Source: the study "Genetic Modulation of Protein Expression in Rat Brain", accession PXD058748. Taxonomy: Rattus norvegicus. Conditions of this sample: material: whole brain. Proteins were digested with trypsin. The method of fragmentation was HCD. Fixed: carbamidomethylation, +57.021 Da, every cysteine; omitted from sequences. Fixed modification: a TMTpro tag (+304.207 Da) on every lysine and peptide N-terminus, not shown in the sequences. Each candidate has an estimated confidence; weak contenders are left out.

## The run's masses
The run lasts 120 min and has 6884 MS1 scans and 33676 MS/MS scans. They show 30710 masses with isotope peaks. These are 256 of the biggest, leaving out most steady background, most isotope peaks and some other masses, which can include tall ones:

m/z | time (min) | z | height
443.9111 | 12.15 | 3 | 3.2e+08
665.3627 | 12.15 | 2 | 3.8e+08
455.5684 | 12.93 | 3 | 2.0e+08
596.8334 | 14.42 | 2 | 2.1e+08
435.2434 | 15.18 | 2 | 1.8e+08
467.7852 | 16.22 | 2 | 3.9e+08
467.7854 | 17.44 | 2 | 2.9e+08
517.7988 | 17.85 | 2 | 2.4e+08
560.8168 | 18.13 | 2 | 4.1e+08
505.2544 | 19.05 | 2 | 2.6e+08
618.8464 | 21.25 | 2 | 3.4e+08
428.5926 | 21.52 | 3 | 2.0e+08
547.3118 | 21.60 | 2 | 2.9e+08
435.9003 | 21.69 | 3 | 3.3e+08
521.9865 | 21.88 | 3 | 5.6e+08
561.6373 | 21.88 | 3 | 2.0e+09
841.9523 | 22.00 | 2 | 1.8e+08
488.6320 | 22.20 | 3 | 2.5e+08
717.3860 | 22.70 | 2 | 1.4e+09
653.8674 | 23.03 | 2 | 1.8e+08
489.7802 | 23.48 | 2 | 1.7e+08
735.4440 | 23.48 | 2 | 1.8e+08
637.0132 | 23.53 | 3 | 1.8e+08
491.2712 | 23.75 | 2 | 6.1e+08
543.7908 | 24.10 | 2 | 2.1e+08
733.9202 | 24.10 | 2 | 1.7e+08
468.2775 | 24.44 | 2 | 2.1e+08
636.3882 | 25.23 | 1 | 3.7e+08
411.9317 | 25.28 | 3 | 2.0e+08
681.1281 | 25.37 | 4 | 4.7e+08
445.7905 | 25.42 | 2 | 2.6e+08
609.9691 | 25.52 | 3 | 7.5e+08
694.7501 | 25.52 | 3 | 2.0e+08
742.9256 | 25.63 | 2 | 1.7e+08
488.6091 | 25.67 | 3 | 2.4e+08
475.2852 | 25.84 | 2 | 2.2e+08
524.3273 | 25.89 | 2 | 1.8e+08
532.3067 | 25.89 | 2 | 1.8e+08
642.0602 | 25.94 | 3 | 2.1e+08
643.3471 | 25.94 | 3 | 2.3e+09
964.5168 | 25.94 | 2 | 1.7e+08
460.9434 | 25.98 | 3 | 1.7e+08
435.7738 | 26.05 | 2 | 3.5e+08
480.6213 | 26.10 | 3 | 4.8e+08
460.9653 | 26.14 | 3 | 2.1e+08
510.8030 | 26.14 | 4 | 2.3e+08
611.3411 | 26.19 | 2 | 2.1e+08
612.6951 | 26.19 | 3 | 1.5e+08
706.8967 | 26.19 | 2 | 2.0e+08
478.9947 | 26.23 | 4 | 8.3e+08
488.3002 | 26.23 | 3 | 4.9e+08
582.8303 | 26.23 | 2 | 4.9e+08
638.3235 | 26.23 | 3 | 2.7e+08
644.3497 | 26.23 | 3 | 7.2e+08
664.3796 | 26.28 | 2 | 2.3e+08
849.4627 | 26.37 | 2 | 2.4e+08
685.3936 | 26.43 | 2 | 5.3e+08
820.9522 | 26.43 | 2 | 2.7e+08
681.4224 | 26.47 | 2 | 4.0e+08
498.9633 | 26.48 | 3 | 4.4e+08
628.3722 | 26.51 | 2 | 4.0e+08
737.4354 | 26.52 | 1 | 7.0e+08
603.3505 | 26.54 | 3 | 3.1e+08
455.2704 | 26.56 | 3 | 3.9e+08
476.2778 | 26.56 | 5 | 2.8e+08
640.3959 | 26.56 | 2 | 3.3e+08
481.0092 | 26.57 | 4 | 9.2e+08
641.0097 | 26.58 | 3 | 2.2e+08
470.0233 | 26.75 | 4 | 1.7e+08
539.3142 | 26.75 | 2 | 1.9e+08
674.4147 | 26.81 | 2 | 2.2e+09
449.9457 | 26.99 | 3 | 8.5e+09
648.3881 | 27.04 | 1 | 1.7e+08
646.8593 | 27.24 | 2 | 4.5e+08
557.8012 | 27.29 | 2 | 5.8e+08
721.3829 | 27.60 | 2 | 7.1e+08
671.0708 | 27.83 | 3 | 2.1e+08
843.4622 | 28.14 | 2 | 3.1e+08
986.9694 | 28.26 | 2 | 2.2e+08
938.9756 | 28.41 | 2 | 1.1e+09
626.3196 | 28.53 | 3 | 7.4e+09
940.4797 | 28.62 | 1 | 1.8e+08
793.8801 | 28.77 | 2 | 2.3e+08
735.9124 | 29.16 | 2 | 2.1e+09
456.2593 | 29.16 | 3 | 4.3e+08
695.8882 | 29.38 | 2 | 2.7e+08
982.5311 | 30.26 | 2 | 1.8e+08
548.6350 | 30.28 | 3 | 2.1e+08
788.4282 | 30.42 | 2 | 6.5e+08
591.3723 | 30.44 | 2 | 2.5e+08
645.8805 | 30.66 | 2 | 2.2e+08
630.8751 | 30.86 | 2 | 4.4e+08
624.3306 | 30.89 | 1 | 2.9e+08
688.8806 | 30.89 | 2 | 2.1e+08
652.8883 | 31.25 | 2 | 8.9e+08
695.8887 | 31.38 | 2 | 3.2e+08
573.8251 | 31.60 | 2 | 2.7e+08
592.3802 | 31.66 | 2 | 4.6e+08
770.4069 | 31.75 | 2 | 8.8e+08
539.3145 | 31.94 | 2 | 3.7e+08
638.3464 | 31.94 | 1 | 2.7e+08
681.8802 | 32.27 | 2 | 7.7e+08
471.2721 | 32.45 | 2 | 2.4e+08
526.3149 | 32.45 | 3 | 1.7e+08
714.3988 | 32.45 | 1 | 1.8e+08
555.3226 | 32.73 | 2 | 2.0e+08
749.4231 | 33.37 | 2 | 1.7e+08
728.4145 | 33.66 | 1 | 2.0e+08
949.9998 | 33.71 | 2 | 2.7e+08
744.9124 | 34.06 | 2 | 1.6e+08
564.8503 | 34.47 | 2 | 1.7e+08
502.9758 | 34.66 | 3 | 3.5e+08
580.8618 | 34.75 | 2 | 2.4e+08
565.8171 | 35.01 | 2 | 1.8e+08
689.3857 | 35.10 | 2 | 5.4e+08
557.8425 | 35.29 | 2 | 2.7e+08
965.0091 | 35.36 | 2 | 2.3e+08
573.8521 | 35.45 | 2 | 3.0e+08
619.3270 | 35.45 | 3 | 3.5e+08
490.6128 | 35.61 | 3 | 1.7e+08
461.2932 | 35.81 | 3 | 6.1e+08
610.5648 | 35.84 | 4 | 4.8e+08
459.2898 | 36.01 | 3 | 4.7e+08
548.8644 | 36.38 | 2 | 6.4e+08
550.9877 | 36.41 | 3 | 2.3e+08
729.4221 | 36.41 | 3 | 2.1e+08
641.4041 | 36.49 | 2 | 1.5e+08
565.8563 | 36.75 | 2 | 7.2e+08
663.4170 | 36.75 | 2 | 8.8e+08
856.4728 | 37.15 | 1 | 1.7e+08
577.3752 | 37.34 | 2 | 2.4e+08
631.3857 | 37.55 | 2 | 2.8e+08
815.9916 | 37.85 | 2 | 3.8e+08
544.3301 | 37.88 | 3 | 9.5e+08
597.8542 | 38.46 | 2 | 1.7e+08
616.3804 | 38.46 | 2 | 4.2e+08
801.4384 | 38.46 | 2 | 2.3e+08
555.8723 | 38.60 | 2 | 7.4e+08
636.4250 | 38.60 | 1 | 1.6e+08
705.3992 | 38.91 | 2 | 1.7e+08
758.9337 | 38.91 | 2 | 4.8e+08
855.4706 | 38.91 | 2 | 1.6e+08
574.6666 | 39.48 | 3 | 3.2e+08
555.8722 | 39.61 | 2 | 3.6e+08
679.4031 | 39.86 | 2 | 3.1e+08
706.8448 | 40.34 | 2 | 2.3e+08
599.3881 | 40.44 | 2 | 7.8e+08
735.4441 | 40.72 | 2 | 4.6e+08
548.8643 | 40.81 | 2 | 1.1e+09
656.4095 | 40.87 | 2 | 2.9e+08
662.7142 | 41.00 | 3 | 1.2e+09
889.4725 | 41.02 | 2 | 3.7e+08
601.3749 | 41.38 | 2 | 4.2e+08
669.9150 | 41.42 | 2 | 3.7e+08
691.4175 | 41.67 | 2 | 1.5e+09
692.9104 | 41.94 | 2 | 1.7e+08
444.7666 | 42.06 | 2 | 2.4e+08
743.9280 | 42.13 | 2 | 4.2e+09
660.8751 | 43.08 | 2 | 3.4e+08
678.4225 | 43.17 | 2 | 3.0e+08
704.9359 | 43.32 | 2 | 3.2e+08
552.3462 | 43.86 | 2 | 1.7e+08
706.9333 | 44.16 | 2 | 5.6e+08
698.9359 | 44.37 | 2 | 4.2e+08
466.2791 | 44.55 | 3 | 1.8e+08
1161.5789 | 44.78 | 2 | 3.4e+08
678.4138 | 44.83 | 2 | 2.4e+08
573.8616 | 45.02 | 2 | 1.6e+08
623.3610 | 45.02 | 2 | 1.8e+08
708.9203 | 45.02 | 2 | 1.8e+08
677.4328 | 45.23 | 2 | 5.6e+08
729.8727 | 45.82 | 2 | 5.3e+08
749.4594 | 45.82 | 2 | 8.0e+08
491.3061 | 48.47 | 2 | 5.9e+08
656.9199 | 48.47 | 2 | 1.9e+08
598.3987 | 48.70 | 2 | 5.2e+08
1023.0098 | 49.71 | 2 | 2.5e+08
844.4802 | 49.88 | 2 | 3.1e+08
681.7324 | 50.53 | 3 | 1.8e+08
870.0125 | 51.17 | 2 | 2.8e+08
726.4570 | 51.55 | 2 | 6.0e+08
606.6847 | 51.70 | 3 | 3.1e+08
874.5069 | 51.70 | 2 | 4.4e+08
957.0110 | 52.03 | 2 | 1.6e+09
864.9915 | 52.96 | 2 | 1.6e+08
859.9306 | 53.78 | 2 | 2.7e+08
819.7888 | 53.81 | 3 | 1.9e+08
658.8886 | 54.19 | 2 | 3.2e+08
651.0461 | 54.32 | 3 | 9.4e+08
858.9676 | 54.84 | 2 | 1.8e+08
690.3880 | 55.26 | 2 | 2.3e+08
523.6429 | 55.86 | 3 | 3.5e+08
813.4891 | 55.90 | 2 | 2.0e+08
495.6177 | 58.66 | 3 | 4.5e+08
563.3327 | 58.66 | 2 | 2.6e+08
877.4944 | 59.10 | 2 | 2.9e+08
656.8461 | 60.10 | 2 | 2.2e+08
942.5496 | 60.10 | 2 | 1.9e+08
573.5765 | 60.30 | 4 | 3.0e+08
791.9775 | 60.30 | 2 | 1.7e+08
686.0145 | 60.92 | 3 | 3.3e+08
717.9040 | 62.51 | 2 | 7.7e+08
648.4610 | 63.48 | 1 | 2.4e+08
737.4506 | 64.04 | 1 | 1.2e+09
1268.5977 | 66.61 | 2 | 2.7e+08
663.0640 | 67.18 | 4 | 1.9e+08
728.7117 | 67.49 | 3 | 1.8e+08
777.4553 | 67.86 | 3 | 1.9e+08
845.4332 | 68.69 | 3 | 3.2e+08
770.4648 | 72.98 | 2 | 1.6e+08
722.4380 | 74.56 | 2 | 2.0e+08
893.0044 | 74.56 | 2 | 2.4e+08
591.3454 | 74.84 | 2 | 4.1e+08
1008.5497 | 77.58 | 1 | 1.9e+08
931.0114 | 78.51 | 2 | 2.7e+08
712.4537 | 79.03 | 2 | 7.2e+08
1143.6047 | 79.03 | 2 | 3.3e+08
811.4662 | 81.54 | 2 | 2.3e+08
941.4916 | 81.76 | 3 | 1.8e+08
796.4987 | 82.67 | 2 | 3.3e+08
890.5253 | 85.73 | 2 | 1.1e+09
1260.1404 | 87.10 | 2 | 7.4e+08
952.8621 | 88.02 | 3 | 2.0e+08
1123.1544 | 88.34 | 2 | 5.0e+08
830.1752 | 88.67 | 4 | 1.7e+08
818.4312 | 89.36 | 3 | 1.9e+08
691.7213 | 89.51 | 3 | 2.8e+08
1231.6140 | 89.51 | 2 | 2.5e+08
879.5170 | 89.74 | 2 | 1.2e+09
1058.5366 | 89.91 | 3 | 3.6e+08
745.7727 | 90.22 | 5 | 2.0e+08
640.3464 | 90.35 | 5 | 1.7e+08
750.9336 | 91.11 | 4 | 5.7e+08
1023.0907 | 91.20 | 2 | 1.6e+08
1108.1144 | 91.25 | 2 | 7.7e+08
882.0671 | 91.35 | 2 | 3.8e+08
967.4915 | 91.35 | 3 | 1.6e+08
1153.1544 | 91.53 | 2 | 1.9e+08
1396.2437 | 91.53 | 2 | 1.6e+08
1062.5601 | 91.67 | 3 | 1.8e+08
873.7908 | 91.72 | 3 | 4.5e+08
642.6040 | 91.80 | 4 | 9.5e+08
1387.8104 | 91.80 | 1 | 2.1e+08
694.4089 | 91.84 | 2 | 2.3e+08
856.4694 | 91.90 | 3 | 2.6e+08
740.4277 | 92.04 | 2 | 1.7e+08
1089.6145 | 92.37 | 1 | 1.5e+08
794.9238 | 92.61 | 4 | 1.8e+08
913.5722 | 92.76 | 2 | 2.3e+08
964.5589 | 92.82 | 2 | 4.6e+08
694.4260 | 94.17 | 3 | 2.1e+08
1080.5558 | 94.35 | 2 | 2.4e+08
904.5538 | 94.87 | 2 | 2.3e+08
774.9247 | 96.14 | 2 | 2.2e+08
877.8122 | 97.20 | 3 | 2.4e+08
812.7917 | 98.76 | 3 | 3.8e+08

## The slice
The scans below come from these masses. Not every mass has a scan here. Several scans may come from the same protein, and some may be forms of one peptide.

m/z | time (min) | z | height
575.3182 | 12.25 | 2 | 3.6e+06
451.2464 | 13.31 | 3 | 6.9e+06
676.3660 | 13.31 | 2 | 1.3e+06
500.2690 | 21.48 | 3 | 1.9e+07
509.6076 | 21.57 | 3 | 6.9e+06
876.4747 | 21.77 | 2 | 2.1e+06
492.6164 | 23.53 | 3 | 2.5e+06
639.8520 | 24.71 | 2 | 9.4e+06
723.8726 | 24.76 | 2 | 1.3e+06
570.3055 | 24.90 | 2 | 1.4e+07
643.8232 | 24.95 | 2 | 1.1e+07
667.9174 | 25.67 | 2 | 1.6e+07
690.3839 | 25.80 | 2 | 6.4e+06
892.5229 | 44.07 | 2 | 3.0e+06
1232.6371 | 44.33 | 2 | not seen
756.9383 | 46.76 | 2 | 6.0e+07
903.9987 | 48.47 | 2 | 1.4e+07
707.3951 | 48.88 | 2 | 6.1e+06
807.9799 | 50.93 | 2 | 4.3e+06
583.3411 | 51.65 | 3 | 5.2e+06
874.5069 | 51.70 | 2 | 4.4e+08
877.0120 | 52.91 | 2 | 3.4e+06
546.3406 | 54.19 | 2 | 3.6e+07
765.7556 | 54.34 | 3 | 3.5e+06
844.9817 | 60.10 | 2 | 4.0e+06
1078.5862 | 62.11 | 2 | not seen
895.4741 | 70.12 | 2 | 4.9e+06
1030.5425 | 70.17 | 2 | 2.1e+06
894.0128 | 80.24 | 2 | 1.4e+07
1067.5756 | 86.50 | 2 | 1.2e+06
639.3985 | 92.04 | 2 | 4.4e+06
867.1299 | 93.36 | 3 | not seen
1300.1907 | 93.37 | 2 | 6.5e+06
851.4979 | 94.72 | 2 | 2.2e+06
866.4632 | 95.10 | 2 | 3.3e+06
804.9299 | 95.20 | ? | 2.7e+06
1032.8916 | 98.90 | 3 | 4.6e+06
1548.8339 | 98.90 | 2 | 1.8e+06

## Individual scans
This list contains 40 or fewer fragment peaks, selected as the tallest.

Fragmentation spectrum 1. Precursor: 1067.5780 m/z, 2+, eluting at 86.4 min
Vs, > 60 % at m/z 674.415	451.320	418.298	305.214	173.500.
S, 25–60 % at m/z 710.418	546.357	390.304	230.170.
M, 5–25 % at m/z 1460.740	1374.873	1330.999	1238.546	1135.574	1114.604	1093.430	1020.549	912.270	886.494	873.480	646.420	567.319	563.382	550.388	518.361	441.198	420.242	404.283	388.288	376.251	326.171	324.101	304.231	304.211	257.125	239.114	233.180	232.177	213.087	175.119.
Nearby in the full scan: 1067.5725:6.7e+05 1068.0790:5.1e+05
Peptide: IQQPDLDFYCVK
Confidence: 0.99
Protein: Ubiquitin carboxyl-terminal hydrolase MINDY-1 (Mindy1, Q5BJQ2)
Marked peaks: 451.320 -> y1, 550.388 -> y2, 710.418 -> y3, 873.480 -> y4, 1020.549 -> y5, 1135.574 -> y6, 1460.740 -> y9, 418.298 -> b1, 546.357 -> b2, 674.415 -> b3, 886.494 -> b5, 1114.604 -> b7, 390.304 -> a1, 518.361 -> a2, 646.420 -> a3, 213.087 -> int(PD), 257.125 -> int(QQ), 324.101 -> int(YC), 326.171 -> int(PDL), 441.198 -> int(PDLD), 305.214 -> intact tag

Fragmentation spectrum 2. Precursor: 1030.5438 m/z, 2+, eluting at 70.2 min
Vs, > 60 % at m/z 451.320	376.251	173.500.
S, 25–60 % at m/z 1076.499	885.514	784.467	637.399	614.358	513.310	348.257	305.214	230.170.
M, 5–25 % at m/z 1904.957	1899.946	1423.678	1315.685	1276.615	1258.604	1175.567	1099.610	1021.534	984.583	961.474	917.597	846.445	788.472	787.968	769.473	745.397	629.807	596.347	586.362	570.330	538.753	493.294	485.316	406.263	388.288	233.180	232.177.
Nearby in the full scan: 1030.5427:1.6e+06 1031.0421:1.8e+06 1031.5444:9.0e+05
Peptide: AHTMTDDVTFWK
Confidence: 0.99
Protein: Clathrin heavy chain 1 (Cltc, P11442)
Marked peaks: 451.320 -> y1, 637.399 -> y2, 784.467 -> y3, 885.514 -> y4, 984.583 -> y5, 1099.610 -> y6, 1315.685 -> y8, 376.251 -> b1, 513.310 -> b2, 614.358 -> b3, 745.397 -> b4, 846.445 -> b5, 961.474 -> b6, 1076.499 -> b7, 538.753 -> b7²⁺, 1175.567 -> b8, 1276.615 -> b9, 1423.678 -> b10, 596.347 -> b3-H2O, 1258.604 -> b9-H2O, 629.807 -> b9-H2O²⁺, 348.257 -> a1, 485.316 -> a2, 586.362 -> a3, 1021.534 -> precursor-H2O²⁺, 305.214 -> intact tag

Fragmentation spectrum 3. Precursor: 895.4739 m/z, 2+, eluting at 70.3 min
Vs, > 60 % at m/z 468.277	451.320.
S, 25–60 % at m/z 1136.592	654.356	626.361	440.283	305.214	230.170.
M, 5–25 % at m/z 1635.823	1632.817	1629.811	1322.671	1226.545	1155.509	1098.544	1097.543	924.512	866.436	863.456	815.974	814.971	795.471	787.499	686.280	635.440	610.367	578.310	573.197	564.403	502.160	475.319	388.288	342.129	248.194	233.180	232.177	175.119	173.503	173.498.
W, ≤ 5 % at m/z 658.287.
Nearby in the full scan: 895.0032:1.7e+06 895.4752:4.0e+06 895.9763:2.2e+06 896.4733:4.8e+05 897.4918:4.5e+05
Peptide: YWPDECALK
Confidence: 0.99
Protein: Tyrosine-protein phosphatase non-receptor type 11 (Ptpn11, P41499)
Marked peaks: 451.320 -> y1, 564.403 -> y2, 635.440 -> y3, 795.471 -> y4, 924.512 -> y5, 1136.592 -> y7, 1322.671 -> y8, 468.277 -> b1, 654.356 -> b2, 866.436 -> b4, 1155.509 -> b6, 1226.545 -> b7, 440.283 -> a1, 626.361 -> a2, 342.129 -> int(PDE), 502.160 -> int(PDEC), 573.197 -> int(PDECA), 686.280 -> int(PDECAL), 305.214 -> intact tag

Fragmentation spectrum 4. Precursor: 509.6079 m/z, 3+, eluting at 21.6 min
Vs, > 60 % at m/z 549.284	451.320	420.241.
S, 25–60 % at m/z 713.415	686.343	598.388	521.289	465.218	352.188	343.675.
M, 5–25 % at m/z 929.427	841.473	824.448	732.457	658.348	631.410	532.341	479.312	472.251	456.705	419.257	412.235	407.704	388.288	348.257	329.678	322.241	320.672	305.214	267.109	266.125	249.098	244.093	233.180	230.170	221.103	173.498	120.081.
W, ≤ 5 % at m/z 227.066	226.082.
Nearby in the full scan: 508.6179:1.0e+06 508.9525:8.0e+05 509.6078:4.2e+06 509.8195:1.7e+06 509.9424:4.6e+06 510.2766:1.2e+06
Peptide: DEHQDFK
Confidence: 0.99
Protein: Small ribosomal subunit protein mS33 (Mrps33, Q0ZFS4)
Marked peaks: 451.320 -> y1, 598.388 -> y2, 713.415 -> y3, 841.473 -> y4, 420.241 -> b1, 549.284 -> b2, 686.343 -> b3, 343.675 -> b3²⁺, 407.704 -> b4²⁺, 929.427 -> b5, 465.218 -> b5²⁺, 824.448 -> y4-NH3, 412.235 -> y4-H2O²⁺, 456.705 -> b5-NH3²⁺, 521.289 -> a2, 658.348 -> a3, 244.093 -> int(QD), 249.098 -> int(EH-H2O), 266.125 -> int(HQ), 267.109 -> int(EH), 120.081 -> imm F, 305.214 -> intact tag

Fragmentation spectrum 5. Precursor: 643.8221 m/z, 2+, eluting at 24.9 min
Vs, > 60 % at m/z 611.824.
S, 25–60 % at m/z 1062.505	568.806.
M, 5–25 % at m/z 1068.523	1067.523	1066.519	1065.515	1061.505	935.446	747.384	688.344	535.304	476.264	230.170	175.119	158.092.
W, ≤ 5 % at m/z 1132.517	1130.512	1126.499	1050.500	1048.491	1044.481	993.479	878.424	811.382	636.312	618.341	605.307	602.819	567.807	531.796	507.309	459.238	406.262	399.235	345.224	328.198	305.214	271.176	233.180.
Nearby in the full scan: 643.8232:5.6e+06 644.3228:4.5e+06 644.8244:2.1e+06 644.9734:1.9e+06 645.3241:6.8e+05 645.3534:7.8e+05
Peptide: TEM[Oxidation]EMGLR
Confidence: 0.99
Protein: Hexokinase-1 (Hk1, P05708)
Marked peaks: 175.119 -> y1, 345.224 -> y3, 476.264 -> y4, 605.307 -> y5, 406.262 -> b1, 535.304 -> b2, 811.382 -> b4, 158.092 -> y1-NH3, 271.176 -> y2-NH3, 328.198 -> y3-NH3, 459.238 -> y4-NH3, 688.344 -> y6-CH4SO, 618.341 -> b3-CH4SO, 747.384 -> b4-CH4SO, 878.424 -> b5-CH4SO, 935.446 -> b6-CH4SO, 507.309 -> a2, 611.824 -> precursor-CH4SO²⁺, 305.214 -> intact tag

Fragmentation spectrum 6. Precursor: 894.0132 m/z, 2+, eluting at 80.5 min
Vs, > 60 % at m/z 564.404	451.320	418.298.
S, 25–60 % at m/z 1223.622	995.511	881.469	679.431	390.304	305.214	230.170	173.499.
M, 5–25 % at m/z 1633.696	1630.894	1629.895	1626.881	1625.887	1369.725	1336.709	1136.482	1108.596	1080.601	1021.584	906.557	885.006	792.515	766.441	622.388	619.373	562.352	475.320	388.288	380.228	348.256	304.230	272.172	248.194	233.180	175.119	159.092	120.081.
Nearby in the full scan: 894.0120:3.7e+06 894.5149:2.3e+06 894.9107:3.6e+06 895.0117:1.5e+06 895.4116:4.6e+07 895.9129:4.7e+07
Peptide: IGSGFDNIDIK
Confidence: 0.99
Protein: C-terminal-binding protein 1 (Ctbp1, Q9Z2F5)
Marked peaks: 451.320 -> y1, 564.404 -> y2, 679.431 -> y3, 792.515 -> y4, 906.557 -> y5, 1021.584 -> y6, 1369.725 -> y10, 418.298 -> b1, 475.320 -> b2, 562.352 -> b3, 619.373 -> b4, 766.441 -> b5, 881.469 -> b6, 995.511 -> b7, 1108.596 -> b8, 1223.622 -> b9, 1336.709 -> b10, 390.304 -> a1, 1080.601 -> a8, 885.006 -> precursor-H2O²⁺, 120.081 -> imm F, 305.214 -> intact tag

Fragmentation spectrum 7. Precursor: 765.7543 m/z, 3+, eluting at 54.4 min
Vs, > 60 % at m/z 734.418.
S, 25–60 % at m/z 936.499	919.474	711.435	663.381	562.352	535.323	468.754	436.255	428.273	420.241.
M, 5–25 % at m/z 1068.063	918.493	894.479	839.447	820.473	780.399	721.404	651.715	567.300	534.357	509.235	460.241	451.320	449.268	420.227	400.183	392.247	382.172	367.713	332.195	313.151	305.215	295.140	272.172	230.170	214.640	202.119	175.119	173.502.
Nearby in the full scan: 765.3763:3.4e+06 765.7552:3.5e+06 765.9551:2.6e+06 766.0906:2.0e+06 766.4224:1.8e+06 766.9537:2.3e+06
Peptide: MVQAPSQSLLPPAQDRPR
Confidence: 0.99
Protein: Serine/arginine repetitive matrix 2 (Srrm2, A0A8I6A2Y2)
Marked peaks: 175.119 -> y1, 272.172 -> y2, 428.273 -> y3, 214.640 -> y3²⁺, 839.447 -> y7, 420.227 -> y7²⁺, 936.499 -> y8, 468.754 -> y8²⁺, 436.255 -> b1, 535.323 -> b2, 663.381 -> b3, 734.418 -> b4, 919.474 -> y8-NH3, 460.241 -> y8-NH3²⁺, 295.140 -> int(PSQ-H2O), 313.151 -> int(PSQ), 400.183 -> int(PSQS), 509.235 -> int(PPAQD), 305.215 -> intact tag

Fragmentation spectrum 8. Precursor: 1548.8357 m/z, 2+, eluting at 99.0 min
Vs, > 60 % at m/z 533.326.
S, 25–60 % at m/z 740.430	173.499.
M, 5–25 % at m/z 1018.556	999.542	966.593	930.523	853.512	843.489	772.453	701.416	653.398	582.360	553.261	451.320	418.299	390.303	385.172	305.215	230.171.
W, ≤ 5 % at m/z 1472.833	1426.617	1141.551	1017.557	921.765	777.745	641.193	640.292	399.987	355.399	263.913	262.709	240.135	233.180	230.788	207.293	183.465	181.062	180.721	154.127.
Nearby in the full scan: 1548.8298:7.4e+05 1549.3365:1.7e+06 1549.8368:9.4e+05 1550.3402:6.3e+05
Peptide: LDPAAASSPTGESVISVDELISAMK
Confidence: 0.99
Protein: Mitochondrial proton/calcium exchanger protein (Letm1, Q5XIN6)
Marked peaks: 451.320 -> y1, 582.360 -> y2, 653.398 -> y3, 740.430 -> y4, 853.512 -> y5, 966.593 -> y6, 418.299 -> b1, 533.326 -> b2, 701.416 -> b4, 772.453 -> b5, 843.489 -> b6, 930.523 -> b7, 1017.557 -> b8, 999.542 -> b8-H2O, 390.303 -> a1, 240.135 -> int(PAA), 385.172 -> int(PTGE), 305.215 -> intact tag, 1018.556 -> b8+i

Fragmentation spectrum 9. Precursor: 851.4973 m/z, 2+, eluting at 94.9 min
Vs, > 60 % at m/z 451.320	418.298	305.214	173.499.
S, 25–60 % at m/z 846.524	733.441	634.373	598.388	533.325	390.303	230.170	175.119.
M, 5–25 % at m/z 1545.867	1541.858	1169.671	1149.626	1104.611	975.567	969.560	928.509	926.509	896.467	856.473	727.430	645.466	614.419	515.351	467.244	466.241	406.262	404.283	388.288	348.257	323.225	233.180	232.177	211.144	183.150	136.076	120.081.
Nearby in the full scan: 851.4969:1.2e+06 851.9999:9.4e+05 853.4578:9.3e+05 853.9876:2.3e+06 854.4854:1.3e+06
Peptide: LDTVLEEFK
Confidence: 0.99
Protein: Metal transporter (Cnnm1, A0A8I6G7K3)
Marked peaks: 451.320 -> y1, 598.388 -> y2, 727.430 -> y3, 856.473 -> y4, 969.560 -> y5, 1169.671 -> y7, 418.298 -> b1, 533.325 -> b2, 634.373 -> b3, 733.441 -> b4, 846.524 -> b5, 975.567 -> b6, 1104.611 -> b7, 390.303 -> a1, 120.081 -> imm F, 305.214 -> intact tag

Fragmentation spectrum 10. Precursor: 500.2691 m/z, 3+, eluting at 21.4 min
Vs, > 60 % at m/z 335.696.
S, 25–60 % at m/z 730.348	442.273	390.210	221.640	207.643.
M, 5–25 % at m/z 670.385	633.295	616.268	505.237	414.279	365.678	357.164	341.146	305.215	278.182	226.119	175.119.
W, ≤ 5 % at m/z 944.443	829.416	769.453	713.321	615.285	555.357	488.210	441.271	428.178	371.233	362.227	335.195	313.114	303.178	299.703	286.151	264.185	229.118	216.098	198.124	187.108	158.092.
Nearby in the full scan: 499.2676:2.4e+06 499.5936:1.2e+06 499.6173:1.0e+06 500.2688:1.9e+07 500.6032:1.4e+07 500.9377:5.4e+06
Peptide: HLDVPQDSQR
Confidence: 0.99
Protein: Sorbin and SH3 domain-containing protein 2 (Sorbs2, O35413)
Marked peaks: 175.119 -> y1, 303.178 -> y2, 390.210 -> y3, 505.237 -> y4, 633.295 -> y5, 730.348 -> y6, 365.678 -> y6²⁺, 829.416 -> y7, 944.443 -> y8, 442.273 -> b1, 221.640 -> b1²⁺, 555.357 -> b2, 278.182 -> b2²⁺, 670.385 -> b3, 335.696 -> b3²⁺, 769.453 -> b4, 158.092 -> y1-NH3, 286.151 -> y2-NH3, 488.210 -> y4-NH3, 615.285 -> y5-H2O, 616.268 -> y5-NH3, 713.321 -> y6-NH3, 357.164 -> y6-NH3²⁺, 414.279 -> a1, 198.124 -> int(PQ-CO), 216.098 -> int(SQ), 226.119 -> int(PQ), 229.118 -> int(LD), 341.146 -> int(PQD), 428.178 -> int(PQDS), 305.215 -> intact tag

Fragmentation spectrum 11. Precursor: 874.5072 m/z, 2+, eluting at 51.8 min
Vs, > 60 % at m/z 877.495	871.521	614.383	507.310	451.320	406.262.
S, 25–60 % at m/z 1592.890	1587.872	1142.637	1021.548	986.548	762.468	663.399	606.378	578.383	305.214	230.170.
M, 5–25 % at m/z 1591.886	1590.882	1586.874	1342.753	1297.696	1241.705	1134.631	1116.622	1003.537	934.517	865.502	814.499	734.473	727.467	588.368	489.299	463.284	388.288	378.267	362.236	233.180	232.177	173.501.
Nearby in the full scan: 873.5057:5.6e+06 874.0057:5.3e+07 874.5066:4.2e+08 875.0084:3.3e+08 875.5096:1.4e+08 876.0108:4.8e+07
Peptide: TTVGVDGSLYK
Confidence: 0.99
Protein: Hexokinase-1 (Hk1, P05708)
Marked peaks: 451.320 -> y1, 614.383 -> y2, 727.467 -> y3, 814.499 -> y4, 871.521 -> y5, 986.548 -> y6, 1142.637 -> y8, 1241.705 -> y9, 1342.753 -> y10, 406.262 -> b1, 507.310 -> b2, 606.378 -> b3, 663.399 -> b4, 762.468 -> b5, 877.495 -> b6, 934.517 -> b7, 1021.548 -> b8, 1134.631 -> b9, 1297.696 -> b10, 489.299 -> b2-H2O, 588.368 -> b3-H2O, 1003.537 -> b8-H2O, 1116.622 -> b9-H2O, 378.267 -> a1, 578.383 -> a3, 734.473 -> a5, 865.502 -> precursor-H2O²⁺, 305.214 -> intact tag

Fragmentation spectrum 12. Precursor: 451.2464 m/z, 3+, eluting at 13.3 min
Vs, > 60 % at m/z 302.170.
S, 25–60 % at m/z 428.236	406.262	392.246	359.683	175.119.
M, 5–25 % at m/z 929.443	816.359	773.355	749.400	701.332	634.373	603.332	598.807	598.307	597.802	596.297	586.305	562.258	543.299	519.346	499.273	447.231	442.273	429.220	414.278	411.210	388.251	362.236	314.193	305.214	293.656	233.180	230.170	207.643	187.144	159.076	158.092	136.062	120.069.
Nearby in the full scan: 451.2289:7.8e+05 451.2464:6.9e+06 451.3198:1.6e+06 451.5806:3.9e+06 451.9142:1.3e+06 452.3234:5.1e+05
Peptide: TLDDSANRR
Confidence: 0.99
Protein: Adenylosuccinate lyase (Adsl, A6HSY1)
Marked peaks: 175.119 -> y1, 603.332 -> y5, 302.170 -> y5²⁺, 359.683 -> y6²⁺, 406.262 -> b1, 519.346 -> b2, 634.373 -> b3, 749.400 -> b4, 158.092 -> y1-NH3, 314.193 -> y2-NH3, 428.236 -> y3-NH3, 499.273 -> y4-NH3, 586.305 -> y5-NH3, 293.656 -> y5-NH3²⁺, 701.332 -> y6-NH3, 816.359 -> y7-NH3, 929.443 -> y8-NH3, 159.076 -> int(SA), 429.220 -> int(SANR), 305.214 -> intact tag

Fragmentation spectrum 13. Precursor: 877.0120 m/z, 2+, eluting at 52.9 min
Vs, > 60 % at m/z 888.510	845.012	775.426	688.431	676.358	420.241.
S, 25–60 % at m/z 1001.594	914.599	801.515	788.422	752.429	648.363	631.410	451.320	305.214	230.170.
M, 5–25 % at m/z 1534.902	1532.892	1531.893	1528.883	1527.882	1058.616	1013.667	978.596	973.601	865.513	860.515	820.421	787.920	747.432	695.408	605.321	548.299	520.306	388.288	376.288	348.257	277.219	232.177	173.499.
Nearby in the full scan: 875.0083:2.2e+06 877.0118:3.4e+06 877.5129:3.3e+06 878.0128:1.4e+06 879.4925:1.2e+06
Peptide: DQGAVLLGPM[Oxidation]K
Confidence: 0.99
Protein: Microtubule-associated protein 6 (Map6, Q63560)
Marked peaks: 451.320 -> y1, 695.408 -> y3, 752.429 -> y4, 865.513 -> y5, 978.596 -> y6, 420.241 -> b1, 548.299 -> b2, 605.321 -> b3, 676.358 -> b4, 775.426 -> b5, 888.510 -> b6, 1001.594 -> b7, 1058.616 -> b8, 631.410 -> y3-CH4SO, 688.431 -> y4-CH4SO, 801.515 -> y5-CH4SO, 914.599 -> y6-CH4SO, 1013.667 -> y7-CH4SO, 520.306 -> a2, 648.363 -> a4, 747.432 -> a5, 860.515 -> a6, 973.601 -> a7, 845.012 -> precursor-CH4SO²⁺, 305.214 -> intact tag

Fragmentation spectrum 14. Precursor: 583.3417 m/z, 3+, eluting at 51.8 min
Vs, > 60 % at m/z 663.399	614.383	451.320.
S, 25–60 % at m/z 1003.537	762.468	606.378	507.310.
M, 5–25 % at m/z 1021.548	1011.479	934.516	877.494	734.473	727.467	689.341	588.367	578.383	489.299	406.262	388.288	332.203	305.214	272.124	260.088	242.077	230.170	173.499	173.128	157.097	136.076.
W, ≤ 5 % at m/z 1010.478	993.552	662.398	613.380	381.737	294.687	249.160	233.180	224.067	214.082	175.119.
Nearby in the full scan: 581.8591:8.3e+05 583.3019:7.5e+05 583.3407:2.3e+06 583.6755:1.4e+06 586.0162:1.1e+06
The same neutral mass as scan 11, in a different charge state and at about the same time. The peaks in common include that scan's b4, b5, b6, b7, b8, y1, y2 and y3.
Peptide: TTVGVDGSLYK
Confidence: 0.99
Protein: Hexokinase-1 (Hk1, P05708)
Marked peaks: 451.320 -> y1, 614.383 -> y2, 727.467 -> y3, 406.262 -> b1, 507.310 -> b2, 606.378 -> b3, 663.399 -> b4, 762.468 -> b5, 877.494 -> b6, 934.516 -> b7, 1021.548 -> b8, 489.299 -> b2-H2O, 588.367 -> b3-H2O, 1003.537 -> b8-H2O, 578.383 -> a3, 734.473 -> a5, 993.552 -> a8, 157.097 -> int(VG), 242.077 -> int(DGS-H2O), 260.088 -> int(DGS), 272.124 -> int(GVD), 136.076 -> imm Y, 305.214 -> intact tag

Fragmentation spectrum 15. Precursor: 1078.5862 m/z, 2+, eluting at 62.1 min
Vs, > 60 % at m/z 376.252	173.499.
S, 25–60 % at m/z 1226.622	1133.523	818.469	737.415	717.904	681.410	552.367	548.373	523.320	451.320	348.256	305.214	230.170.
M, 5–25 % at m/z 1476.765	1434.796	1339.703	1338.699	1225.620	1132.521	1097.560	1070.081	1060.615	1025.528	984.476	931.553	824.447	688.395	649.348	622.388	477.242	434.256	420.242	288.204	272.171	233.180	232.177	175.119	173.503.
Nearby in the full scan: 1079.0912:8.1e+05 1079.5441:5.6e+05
Peptide: AFVDSCLQLHETK
Confidence: 0.99
Protein: Long-chain specific acyl-CoA dehydrogenase, mitochondrial (Acadl, P15650)
Marked peaks: 451.320 -> y1, 552.367 -> y2, 681.410 -> y3, 818.469 -> y4, 931.553 -> y5, 376.252 -> b1, 523.320 -> b2, 622.388 -> b3, 737.415 -> b4, 824.447 -> b5, 984.476 -> b6, 1097.560 -> b7, 1225.620 -> b8, 1338.699 -> b9, 348.256 -> a1, 1070.081 -> precursor-NH3²⁺, 305.214 -> intact tag

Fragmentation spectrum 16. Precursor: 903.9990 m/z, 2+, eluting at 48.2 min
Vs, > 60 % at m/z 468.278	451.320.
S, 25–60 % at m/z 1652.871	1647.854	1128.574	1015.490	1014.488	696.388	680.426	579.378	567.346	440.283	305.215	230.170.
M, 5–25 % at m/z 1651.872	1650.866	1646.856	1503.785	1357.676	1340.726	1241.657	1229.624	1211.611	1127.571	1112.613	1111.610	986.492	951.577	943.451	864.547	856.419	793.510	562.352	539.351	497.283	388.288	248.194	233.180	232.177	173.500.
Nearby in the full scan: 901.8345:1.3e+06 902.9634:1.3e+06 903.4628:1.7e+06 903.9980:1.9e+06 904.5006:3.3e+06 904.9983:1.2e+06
Peptide: YVECSALTQK
Confidence: 0.99
Protein: Cell division control protein 42 homolog (Cdc42, Q8CFN2) (or a close relative)
Marked peaks: 451.320 -> y1, 579.378 -> y2, 680.426 -> y3, 793.510 -> y4, 864.547 -> y5, 951.577 -> y6, 1111.610 -> y7, 468.278 -> b1, 567.346 -> b2, 696.388 -> b3, 856.419 -> b4, 943.451 -> b5, 1014.488 -> b6, 1127.571 -> b7, 562.352 -> y2-NH3, 440.283 -> a1, 539.351 -> a2, 986.492 -> a6, 305.215 -> intact tag

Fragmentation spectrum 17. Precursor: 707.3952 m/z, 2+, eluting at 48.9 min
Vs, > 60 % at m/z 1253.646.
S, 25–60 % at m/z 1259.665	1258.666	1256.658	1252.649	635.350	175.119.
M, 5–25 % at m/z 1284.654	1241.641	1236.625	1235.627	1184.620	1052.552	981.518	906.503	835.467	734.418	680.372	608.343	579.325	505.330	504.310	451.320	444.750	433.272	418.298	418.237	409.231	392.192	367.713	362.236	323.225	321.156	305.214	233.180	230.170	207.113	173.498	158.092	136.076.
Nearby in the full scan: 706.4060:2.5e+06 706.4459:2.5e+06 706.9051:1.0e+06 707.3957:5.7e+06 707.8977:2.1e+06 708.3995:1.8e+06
Peptide: GAAMVTAVAYR
Confidence: 0.99
Protein: Hexokinase-1 (Hk1, P05708) (or a close relative)
Marked peaks: 175.119 -> y1, 579.325 -> y5, 680.372 -> y6, 981.518 -> y9, 1052.552 -> y10, 362.236 -> b1, 433.272 -> b2, 504.310 -> b3, 635.350 -> b4, 734.418 -> b5, 835.467 -> b6, 906.503 -> b7, 158.092 -> y1-NH3, 321.156 -> y2-NH3, 392.192 -> y3-NH3, 136.076 -> imm Y, 305.214 -> intact tag

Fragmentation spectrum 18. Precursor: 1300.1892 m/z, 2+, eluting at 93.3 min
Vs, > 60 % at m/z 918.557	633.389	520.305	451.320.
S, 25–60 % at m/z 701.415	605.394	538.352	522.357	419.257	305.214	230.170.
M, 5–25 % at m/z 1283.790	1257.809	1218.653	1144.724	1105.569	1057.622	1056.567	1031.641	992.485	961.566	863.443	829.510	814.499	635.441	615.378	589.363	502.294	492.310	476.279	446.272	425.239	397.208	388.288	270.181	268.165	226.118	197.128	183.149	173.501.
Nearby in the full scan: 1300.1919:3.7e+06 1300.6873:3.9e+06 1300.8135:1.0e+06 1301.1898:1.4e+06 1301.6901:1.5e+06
Peptide: NTLPVLDSDESYFLYSK
Confidence: 0.99
Protein: Ig gamma-2C chain C region (P20762)
Marked peaks: 451.320 -> y1, 538.352 -> y2, 701.415 -> y3, 814.499 -> y4, 961.566 -> y5, 419.257 -> b1, 520.305 -> b2, 633.389 -> b3, 829.510 -> b5, 1057.622 -> b7, 502.294 -> b2-H2O, 615.378 -> b3-H2O, 492.310 -> a2, 605.394 -> a3, 197.128 -> int(PV), 425.239 -> int(PVLD), 305.214 -> intact tag

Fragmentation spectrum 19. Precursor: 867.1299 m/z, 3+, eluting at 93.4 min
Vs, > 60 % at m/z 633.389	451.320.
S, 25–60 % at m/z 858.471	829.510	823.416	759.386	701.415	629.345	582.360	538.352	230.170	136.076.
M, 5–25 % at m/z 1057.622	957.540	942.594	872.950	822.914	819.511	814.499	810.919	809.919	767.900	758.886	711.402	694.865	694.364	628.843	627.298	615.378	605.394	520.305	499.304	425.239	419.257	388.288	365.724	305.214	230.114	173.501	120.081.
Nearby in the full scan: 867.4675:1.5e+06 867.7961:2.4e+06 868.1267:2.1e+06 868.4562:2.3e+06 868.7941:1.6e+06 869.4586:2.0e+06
Same neutral mass as scan 18, at another charge and at about the same time. Recurring here: that scan's b2, b3, b5, b7, y1, y2, y3 and y4.
Peptide: NTLPVLDSDESYFLYSK
Confidence: 0.99
Protein: Ig gamma-2C chain C region (P20762)
Marked peaks: 451.320 -> y1, 538.352 -> y2, 701.415 -> y3, 814.499 -> y4, 419.257 -> b1, 520.305 -> b2, 633.389 -> b3, 829.510 -> b5, 942.594 -> b6, 1057.622 -> b7, 615.378 -> b3-H2O, 605.394 -> a3, 425.239 -> int(PVLD), 627.298 -> int(PVLDSD), 120.081 -> imm F, 136.076 -> imm Y, 305.214 -> intact tag

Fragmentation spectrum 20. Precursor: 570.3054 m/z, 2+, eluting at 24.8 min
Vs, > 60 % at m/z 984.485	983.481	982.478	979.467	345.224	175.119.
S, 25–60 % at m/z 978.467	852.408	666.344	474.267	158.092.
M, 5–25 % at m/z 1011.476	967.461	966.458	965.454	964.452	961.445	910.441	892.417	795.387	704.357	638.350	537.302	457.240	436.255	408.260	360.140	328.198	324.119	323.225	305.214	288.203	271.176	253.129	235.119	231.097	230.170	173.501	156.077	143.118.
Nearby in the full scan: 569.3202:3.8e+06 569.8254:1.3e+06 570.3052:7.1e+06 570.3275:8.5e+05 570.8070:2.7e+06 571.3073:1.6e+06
Peptide: MTEDALR
Confidence: 0.60
Protein: GATA zinc finger domain containing 2B (Gatad2b, A0A0G2JZR6), if the peptide is right
Marked peaks: 175.119 -> y1, 288.203 -> y2, 474.267 -> y4, 704.357 -> y6, 436.255 -> b1, 537.302 -> b2, 666.344 -> b3, 852.408 -> b5, 158.092 -> y1-NH3, 271.176 -> y2-NH3, 457.240 -> y4-NH3, 408.260 -> a1, 638.350 -> a3, 305.214 -> intact tag

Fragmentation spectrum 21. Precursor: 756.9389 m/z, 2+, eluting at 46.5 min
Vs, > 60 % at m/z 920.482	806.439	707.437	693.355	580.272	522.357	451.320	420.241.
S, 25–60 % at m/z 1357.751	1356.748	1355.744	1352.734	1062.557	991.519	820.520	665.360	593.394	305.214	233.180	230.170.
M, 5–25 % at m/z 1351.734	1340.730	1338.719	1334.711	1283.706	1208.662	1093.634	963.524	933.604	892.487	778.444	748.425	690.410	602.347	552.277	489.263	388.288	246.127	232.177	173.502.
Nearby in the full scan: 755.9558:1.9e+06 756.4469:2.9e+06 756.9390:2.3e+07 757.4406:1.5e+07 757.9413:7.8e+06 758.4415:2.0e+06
Peptide: DCLINAAK
Confidence: 0.99
Protein: T-complex protein 1 subunit alpha (Tcp1, P28480)
Marked peaks: 451.320 -> y1, 522.357 -> y2, 593.394 -> y3, 707.437 -> y4, 820.520 -> y5, 933.604 -> y6, 1093.634 -> y7, 420.241 -> b1, 580.272 -> b2, 693.355 -> b3, 806.439 -> b4, 920.482 -> b5, 991.519 -> b6, 1062.557 -> b7, 690.410 -> y4-NH3, 552.277 -> a2, 665.360 -> a3, 778.444 -> a4, 892.487 -> a5, 963.524 -> a6, 748.425 -> precursor-NH3²⁺, 305.214 -> intact tag

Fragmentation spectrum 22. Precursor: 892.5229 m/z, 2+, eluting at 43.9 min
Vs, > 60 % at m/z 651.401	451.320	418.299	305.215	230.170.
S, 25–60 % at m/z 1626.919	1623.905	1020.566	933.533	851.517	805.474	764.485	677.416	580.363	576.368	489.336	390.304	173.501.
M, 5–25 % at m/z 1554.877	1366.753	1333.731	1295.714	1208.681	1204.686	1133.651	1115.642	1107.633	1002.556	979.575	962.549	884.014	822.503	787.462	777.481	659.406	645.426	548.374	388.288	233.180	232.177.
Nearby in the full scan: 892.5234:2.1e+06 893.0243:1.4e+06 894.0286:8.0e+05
Peptide: LASTQQSLAEK
Confidence: 0.99
Protein: ERC protein 2 (Erc2, Q8K3M6)
Marked peaks: 451.320 -> y1, 580.363 -> y2, 651.401 -> y3, 764.485 -> y4, 851.517 -> y5, 979.575 -> y6, 1107.633 -> y7, 1208.681 -> y8, 1295.714 -> y9, 1366.753 -> y10, 418.299 -> b1, 489.336 -> b2, 576.368 -> b3, 677.416 -> b4, 805.474 -> b5, 933.533 -> b6, 1020.566 -> b7, 1133.651 -> b8, 1204.686 -> b9, 1333.731 -> b10, 962.549 -> y6-NH3, 659.406 -> b4-H2O, 787.462 -> b5-H2O, 1002.556 -> b7-H2O, 1115.642 -> b8-H2O, 390.304 -> a1, 548.374 -> a3, 777.481 -> a5, 884.014 -> precursor-NH3²⁺, 305.215 -> intact tag

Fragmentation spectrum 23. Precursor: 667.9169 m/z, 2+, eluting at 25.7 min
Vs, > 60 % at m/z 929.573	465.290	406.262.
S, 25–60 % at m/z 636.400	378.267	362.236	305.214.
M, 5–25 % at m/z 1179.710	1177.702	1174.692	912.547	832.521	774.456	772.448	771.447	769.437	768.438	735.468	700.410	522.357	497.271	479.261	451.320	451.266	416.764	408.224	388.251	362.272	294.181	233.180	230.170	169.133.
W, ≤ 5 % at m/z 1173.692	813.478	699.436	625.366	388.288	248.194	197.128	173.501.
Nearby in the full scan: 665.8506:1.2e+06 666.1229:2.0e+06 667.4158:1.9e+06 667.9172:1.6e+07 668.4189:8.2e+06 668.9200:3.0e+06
Peptide: TPPVNAK
Confidence: 0.99
Protein: Capping protein inhibiting regulator of actin dynamics (Cracd, A0ABK0LCY4)
Marked peaks: 451.320 -> y1, 522.357 -> y2, 636.400 -> y3, 735.468 -> y4, 832.521 -> y5, 416.764 -> y5²⁺, 929.573 -> y6, 465.290 -> y6²⁺, 406.262 -> b1, 699.436 -> b4, 813.478 -> b5, 912.547 -> y6-NH3, 378.267 -> a1, 169.133 -> int(PV-CO), 197.128 -> int(PV), 294.181 -> int(PPV), 408.224 -> int(PPVN), 479.261 -> int(PPVNA), 305.214 -> intact tag

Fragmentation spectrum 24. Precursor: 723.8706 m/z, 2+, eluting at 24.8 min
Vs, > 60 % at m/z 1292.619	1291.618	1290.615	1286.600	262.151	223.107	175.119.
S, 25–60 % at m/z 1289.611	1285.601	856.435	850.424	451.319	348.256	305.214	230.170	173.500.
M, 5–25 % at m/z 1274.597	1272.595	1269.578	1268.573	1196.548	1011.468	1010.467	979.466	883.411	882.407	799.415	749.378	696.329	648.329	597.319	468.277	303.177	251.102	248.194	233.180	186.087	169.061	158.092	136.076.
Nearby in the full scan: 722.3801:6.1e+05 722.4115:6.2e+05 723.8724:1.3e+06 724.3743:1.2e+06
Peptide: YETTGLSESR
Confidence: 0.99
Protein: Syntaxin-binding protein 2 (Stxbp2, Q62753)
Marked peaks: 175.119 -> y1, 262.151 -> y2, 648.329 -> y6, 749.378 -> y7, 850.424 -> y8, 979.466 -> y9, 468.277 -> b1, 597.319 -> b2, 799.415 -> b4, 856.435 -> b5, 158.092 -> y1-NH3, 136.076 -> imm Y, 305.214 -> intact tag

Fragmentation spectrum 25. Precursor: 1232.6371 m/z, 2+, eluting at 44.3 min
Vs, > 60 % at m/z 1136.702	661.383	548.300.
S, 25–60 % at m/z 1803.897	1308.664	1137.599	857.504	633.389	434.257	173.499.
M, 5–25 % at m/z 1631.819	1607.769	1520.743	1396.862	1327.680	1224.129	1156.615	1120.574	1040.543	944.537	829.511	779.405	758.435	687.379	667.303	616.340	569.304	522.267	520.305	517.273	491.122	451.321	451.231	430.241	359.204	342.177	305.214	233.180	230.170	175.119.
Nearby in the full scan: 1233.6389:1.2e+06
Peptide: ENLPVSPDGNPPQQAVSAPSR
Confidence: 0.99
Protein: Tumor protein p53 binding protein, 2 (Tp53bp2, A0A8I6AMB5)
Marked peaks: 175.119 -> y1, 359.204 -> y3, 430.241 -> y4, 517.273 -> y5, 616.340 -> y6, 687.379 -> y7, 1040.543 -> y10, 1137.599 -> y11, 569.304 -> y11²⁺, 1308.664 -> y13, 1520.743 -> y15, 1607.769 -> y16, 1803.897 -> y18, 434.257 -> b1, 548.300 -> b2, 661.383 -> b3, 758.435 -> b4, 857.504 -> b5, 944.537 -> b6, 1156.615 -> b8, 1327.680 -> b10, 342.177 -> y3-NH3, 1120.574 -> y11-NH3, 1631.819 -> b13-H2O, 520.305 -> a2, 633.389 -> a3, 829.511 -> a5, 1224.129 -> precursor-NH3²⁺, 451.231 -> int(PPQQ), 522.267 -> int(PPQQA), 305.214 -> intact tag

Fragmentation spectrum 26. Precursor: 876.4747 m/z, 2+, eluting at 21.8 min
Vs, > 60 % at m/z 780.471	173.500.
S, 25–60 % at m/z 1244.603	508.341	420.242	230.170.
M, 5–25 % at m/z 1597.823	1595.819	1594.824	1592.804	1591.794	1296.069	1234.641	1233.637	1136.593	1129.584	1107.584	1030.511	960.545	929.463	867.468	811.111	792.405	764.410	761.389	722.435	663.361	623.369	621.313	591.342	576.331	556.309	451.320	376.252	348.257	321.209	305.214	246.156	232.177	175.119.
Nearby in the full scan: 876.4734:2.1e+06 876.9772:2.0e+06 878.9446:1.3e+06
Peptide: DVGSEHTVDGK
Confidence: 0.99
Protein: Carbonic anhydrase (Car7, A0A8I6AD38)
Marked peaks: 451.320 -> y1, 508.341 -> y2, 623.369 -> y3, 722.435 -> y4, 960.545 -> y6, 1233.637 -> y9, 420.242 -> b1, 576.331 -> b3, 663.361 -> b4, 792.405 -> b5, 929.463 -> b6, 1030.511 -> b7, 1129.584 -> b8, 1244.603 -> b9, 764.410 -> a5, 867.468 -> precursor-H2O²⁺, 305.214 -> intact tag, 1234.641 -> y9+i

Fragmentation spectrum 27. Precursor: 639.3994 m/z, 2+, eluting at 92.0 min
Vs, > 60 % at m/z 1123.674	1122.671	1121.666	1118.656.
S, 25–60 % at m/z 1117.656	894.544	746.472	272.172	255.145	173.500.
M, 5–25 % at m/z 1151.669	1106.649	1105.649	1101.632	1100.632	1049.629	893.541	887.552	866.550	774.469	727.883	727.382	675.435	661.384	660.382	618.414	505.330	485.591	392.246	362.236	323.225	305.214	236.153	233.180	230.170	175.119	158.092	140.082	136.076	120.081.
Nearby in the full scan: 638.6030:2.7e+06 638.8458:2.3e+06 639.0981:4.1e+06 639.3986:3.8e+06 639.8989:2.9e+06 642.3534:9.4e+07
Peptide: SLLGAFIPR
Confidence: 0.99
Protein: Testican-1 (Spock1, A0A8I6A6U2)
Marked peaks: 175.119 -> y1, 272.172 -> y2, 660.382 -> y6, 392.246 -> b1, 505.330 -> b2, 618.414 -> b3, 675.435 -> b4, 746.472 -> b5, 893.541 -> b6, 158.092 -> y1-NH3, 255.145 -> y2-NH3, 120.081 -> imm F, 305.214 -> intact tag

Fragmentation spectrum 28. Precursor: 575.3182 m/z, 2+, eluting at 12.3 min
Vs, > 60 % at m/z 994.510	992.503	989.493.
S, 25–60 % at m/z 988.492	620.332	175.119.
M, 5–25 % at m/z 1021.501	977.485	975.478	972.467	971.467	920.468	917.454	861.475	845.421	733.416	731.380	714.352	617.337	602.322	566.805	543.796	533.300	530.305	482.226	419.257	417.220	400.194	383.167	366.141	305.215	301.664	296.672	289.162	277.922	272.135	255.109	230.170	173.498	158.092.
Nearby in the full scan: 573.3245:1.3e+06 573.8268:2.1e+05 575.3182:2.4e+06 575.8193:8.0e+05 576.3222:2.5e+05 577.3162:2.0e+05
Peptide: NNSIQNR
Confidence: 0.99
Protein: Syntaxin 16 (Stx16, D3Z9R7)
Marked peaks: 175.119 -> y1, 289.162 -> y2, 417.220 -> y3, 530.305 -> y4, 617.337 -> y5, 731.380 -> y6, 419.257 -> b1, 533.300 -> b2, 620.332 -> b3, 733.416 -> b4, 861.475 -> b5, 158.092 -> y1-NH3, 272.135 -> y2-NH3, 400.194 -> y3-NH3, 714.352 -> y6-NH3, 602.322 -> b3-H2O, 566.805 -> precursor-NH3²⁺, 305.215 -> intact tag

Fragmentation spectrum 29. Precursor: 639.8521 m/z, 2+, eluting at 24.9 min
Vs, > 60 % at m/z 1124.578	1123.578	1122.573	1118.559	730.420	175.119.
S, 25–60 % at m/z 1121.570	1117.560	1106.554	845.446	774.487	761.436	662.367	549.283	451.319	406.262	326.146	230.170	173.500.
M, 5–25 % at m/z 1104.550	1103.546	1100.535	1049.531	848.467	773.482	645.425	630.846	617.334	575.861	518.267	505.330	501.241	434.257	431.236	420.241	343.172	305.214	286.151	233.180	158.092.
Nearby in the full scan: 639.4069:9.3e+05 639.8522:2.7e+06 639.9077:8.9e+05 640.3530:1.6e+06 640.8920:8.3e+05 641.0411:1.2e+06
Peptide: EDLVSAGQR
Confidence: 0.99
Protein: Capping protein inhibiting regulator of actin dynamics (Cracd, A0ABK0LCY4)
Marked peaks: 175.119 -> y1, 431.236 -> y4, 518.267 -> y5, 617.334 -> y6, 730.420 -> y7, 845.446 -> y8, 434.257 -> b1, 549.283 -> b2, 662.367 -> b3, 761.436 -> b4, 848.467 -> b5, 158.092 -> y1-NH3, 286.151 -> y2-NH3, 343.172 -> y3-NH3, 501.241 -> y5-NH3, 406.262 -> a1, 630.846 -> precursor-H2O²⁺, 305.214 -> intact tag

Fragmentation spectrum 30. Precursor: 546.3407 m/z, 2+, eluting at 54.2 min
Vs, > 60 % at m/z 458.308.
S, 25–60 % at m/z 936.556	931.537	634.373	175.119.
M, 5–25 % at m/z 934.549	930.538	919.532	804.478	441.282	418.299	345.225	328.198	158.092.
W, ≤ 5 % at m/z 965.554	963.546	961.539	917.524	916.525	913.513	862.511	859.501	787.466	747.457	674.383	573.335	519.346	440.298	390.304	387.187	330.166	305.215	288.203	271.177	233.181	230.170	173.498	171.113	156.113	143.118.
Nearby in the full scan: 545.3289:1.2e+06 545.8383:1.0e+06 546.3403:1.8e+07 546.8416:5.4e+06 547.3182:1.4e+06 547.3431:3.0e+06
Peptide: LTDIGIR
Confidence: 0.85
Could also be: ITDIGIR, 0.10
Protein: Long-chain specific acyl-CoA dehydrogenase, mitochondrial (Acadl, P15650)
Marked peaks, assuming the first: 175.119 -> y1, 288.203 -> y2, 345.225 -> y3, 458.308 -> y4, 573.335 -> y5, 674.383 -> y6, 418.299 -> b1, 519.346 -> b2, 634.373 -> b3, 747.457 -> b4, 804.478 -> b5, 158.092 -> y1-NH3, 271.177 -> y2-NH3, 328.198 -> y3-NH3, 440.298 -> y4-H2O, 441.282 -> y4-NH3, 390.304 -> a1, 143.118 -> int(IG-CO), 171.113 -> int(IG), 330.166 -> int(TDI), 387.187 -> int(TDIG), 305.215 -> intact tag

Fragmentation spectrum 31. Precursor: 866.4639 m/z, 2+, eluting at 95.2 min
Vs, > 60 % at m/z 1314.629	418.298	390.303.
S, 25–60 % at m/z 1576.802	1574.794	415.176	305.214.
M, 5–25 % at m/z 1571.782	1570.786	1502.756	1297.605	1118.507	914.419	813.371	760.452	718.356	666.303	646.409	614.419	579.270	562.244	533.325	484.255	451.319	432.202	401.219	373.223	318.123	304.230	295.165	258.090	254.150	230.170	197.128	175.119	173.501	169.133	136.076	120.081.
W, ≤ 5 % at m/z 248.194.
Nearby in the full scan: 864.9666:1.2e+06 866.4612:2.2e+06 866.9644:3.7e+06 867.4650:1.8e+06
Peptide: LPVGFTFSFPCR
Confidence: 0.99
Protein: Hexokinase-1 (Hk1, P05708)
Marked peaks: 175.119 -> y1, 432.202 -> y3, 579.270 -> y4, 666.303 -> y5, 813.371 -> y6, 914.419 -> y7, 1118.507 -> y9, 1314.629 -> y11, 418.298 -> b1, 614.419 -> b3, 318.123 -> y2-NH3, 415.176 -> y3-NH3, 562.244 -> y4-NH3, 1297.605 -> y11-NH3, 390.303 -> a1, 169.133 -> int(PV-CO), 197.128 -> int(PV), 254.150 -> int(PVG), 258.090 -> int(PC), 401.219 -> int(PVGF), 120.081 -> imm F, 305.214 -> intact tag

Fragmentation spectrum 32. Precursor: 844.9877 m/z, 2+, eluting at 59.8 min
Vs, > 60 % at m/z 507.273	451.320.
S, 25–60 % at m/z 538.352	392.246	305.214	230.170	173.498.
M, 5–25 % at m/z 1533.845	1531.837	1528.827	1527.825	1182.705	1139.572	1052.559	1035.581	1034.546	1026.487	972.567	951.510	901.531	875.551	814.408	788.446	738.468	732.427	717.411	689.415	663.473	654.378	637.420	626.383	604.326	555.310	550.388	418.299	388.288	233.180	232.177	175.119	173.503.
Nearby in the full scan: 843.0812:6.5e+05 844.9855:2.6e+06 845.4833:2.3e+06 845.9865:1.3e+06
Peptide: SDPLAYTVSK
Confidence: 0.99
Protein: Histone-lysine N-methyltransferase SMYD3 (Smyd3, Q4V8B9)
Marked peaks: 451.320 -> y1, 538.352 -> y2, 637.420 -> y3, 738.468 -> y4, 901.531 -> y5, 972.567 -> y6, 1182.705 -> y8, 392.246 -> b1, 507.273 -> b2, 604.326 -> b3, 717.411 -> b4, 788.446 -> b5, 951.510 -> b6, 1052.559 -> b7, 1034.546 -> b7-H2O, 689.415 -> a4, 305.214 -> intact tag

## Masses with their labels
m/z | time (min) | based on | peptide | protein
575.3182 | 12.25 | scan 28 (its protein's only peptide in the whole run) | NNSIQNR | Stx16 (rests on one peptide)
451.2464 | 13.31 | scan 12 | TLDDSANRR | Adsl
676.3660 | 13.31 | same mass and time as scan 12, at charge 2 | TLDDSANRR | Adsl
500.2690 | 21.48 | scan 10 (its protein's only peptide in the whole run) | HLDVPQDSQR | Sorbs2 (rests on one peptide)
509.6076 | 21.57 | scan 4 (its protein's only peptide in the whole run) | DEHQDFK | Mrps33 (rests on one peptide)
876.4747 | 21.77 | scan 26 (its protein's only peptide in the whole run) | DVGSEHTVDGK | Car7 (rests on one peptide)
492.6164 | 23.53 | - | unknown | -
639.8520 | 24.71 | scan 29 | EDLVSAGQR | Cracd
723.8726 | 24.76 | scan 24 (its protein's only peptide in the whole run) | YETTGLSESR | Stxbp2 (rests on one peptide)
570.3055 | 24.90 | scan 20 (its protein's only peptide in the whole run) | MTEDALR (uncertain) | Gatad2b, if the peptide is right (rests on one peptide)
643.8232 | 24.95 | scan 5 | TEM[Oxidation]EMGLR | Hk1
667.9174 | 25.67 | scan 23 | TPPVNAK | Cracd
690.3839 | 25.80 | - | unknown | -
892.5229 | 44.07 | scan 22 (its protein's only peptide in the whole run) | LASTQQSLAEK | Erc2 (rests on one peptide)
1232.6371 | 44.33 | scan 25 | ENLPVSPDGNPPQQAVSAPSR | Tp53bp2
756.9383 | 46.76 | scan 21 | DCLINAAK | Tcp1
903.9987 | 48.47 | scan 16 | YVECSALTQK | Cdc42 (or a close relative)
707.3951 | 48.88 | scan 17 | GAAMVTAVAYR | Hk1 (or a close relative)
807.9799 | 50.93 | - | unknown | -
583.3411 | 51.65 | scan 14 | TTVGVDGSLYK | Hk1
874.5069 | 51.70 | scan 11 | TTVGVDGSLYK | Hk1
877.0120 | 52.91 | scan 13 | DQGAVLLGPM[Oxidation]K | Map6
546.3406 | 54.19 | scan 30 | LTDIGIR | Acadl
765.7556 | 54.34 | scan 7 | MVQAPSQSLLPPAQDRPR | Srrm2
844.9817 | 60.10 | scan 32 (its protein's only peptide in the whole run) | SDPLAYTVSK | Smyd3 (rests on one peptide)
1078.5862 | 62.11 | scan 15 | AFVDSCLQLHETK | Acadl
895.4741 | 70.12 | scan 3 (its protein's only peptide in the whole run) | YWPDECALK | Ptpn11 (rests on one peptide)
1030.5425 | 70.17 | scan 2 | AHTMTDDVTFWK | Cltc
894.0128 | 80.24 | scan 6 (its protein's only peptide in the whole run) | IGSGFDNIDIK | Ctbp1 (rests on one peptide)
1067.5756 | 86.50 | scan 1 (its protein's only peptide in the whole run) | IQQPDLDFYCVK | Mindy1 (rests on one peptide)
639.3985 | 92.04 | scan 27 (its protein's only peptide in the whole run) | SLLGAFIPR | Spock1 (rests on one peptide)
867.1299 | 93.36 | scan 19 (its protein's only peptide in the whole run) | NTLPVLDSDESYFLYSK | Ig gamma-2C chain C region (P20762) (rests on one peptide)
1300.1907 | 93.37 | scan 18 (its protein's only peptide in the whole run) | NTLPVLDSDESYFLYSK | Ig gamma-2C chain C region (P20762) (rests on one peptide)
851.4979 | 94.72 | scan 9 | LDTVLEEFK | Cnnm1
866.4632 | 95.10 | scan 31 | LPVGFTFSFPCR | Hk1
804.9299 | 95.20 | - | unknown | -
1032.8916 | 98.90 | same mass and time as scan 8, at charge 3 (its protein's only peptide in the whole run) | LDPAAASSPTGESVISVDELISAMK | Letm1 (rests on one peptide)
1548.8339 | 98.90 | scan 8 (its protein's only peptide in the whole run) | LDPAAASSPTGESVISVDELISAMK | Letm1 (rests on one peptide)

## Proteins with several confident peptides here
- Scans 5, 11, 14, 17 and 31: 4 peptides of Hexokinase-1 (Hk1, P05708). These scans cover residues 148-159, 408-418, 452-462 and 493-500 of its 918 residues. 1 of the peptides could also come from a close relative.
- Scans 15 and 30: 2 peptides of Long-chain specific acyl-CoA dehydrogenase, mitochondrial (Acadl, P15650). These scans cover residues 44-50 and 346-358 of its 430 residues.
- Scans 23 and 29: 2 peptides of Capping protein inhibiting regulator of actin dynamics (Cracd, A0ABK0LCY4). These scans cover residues 555-563 and 817-823 of its 1336 residues.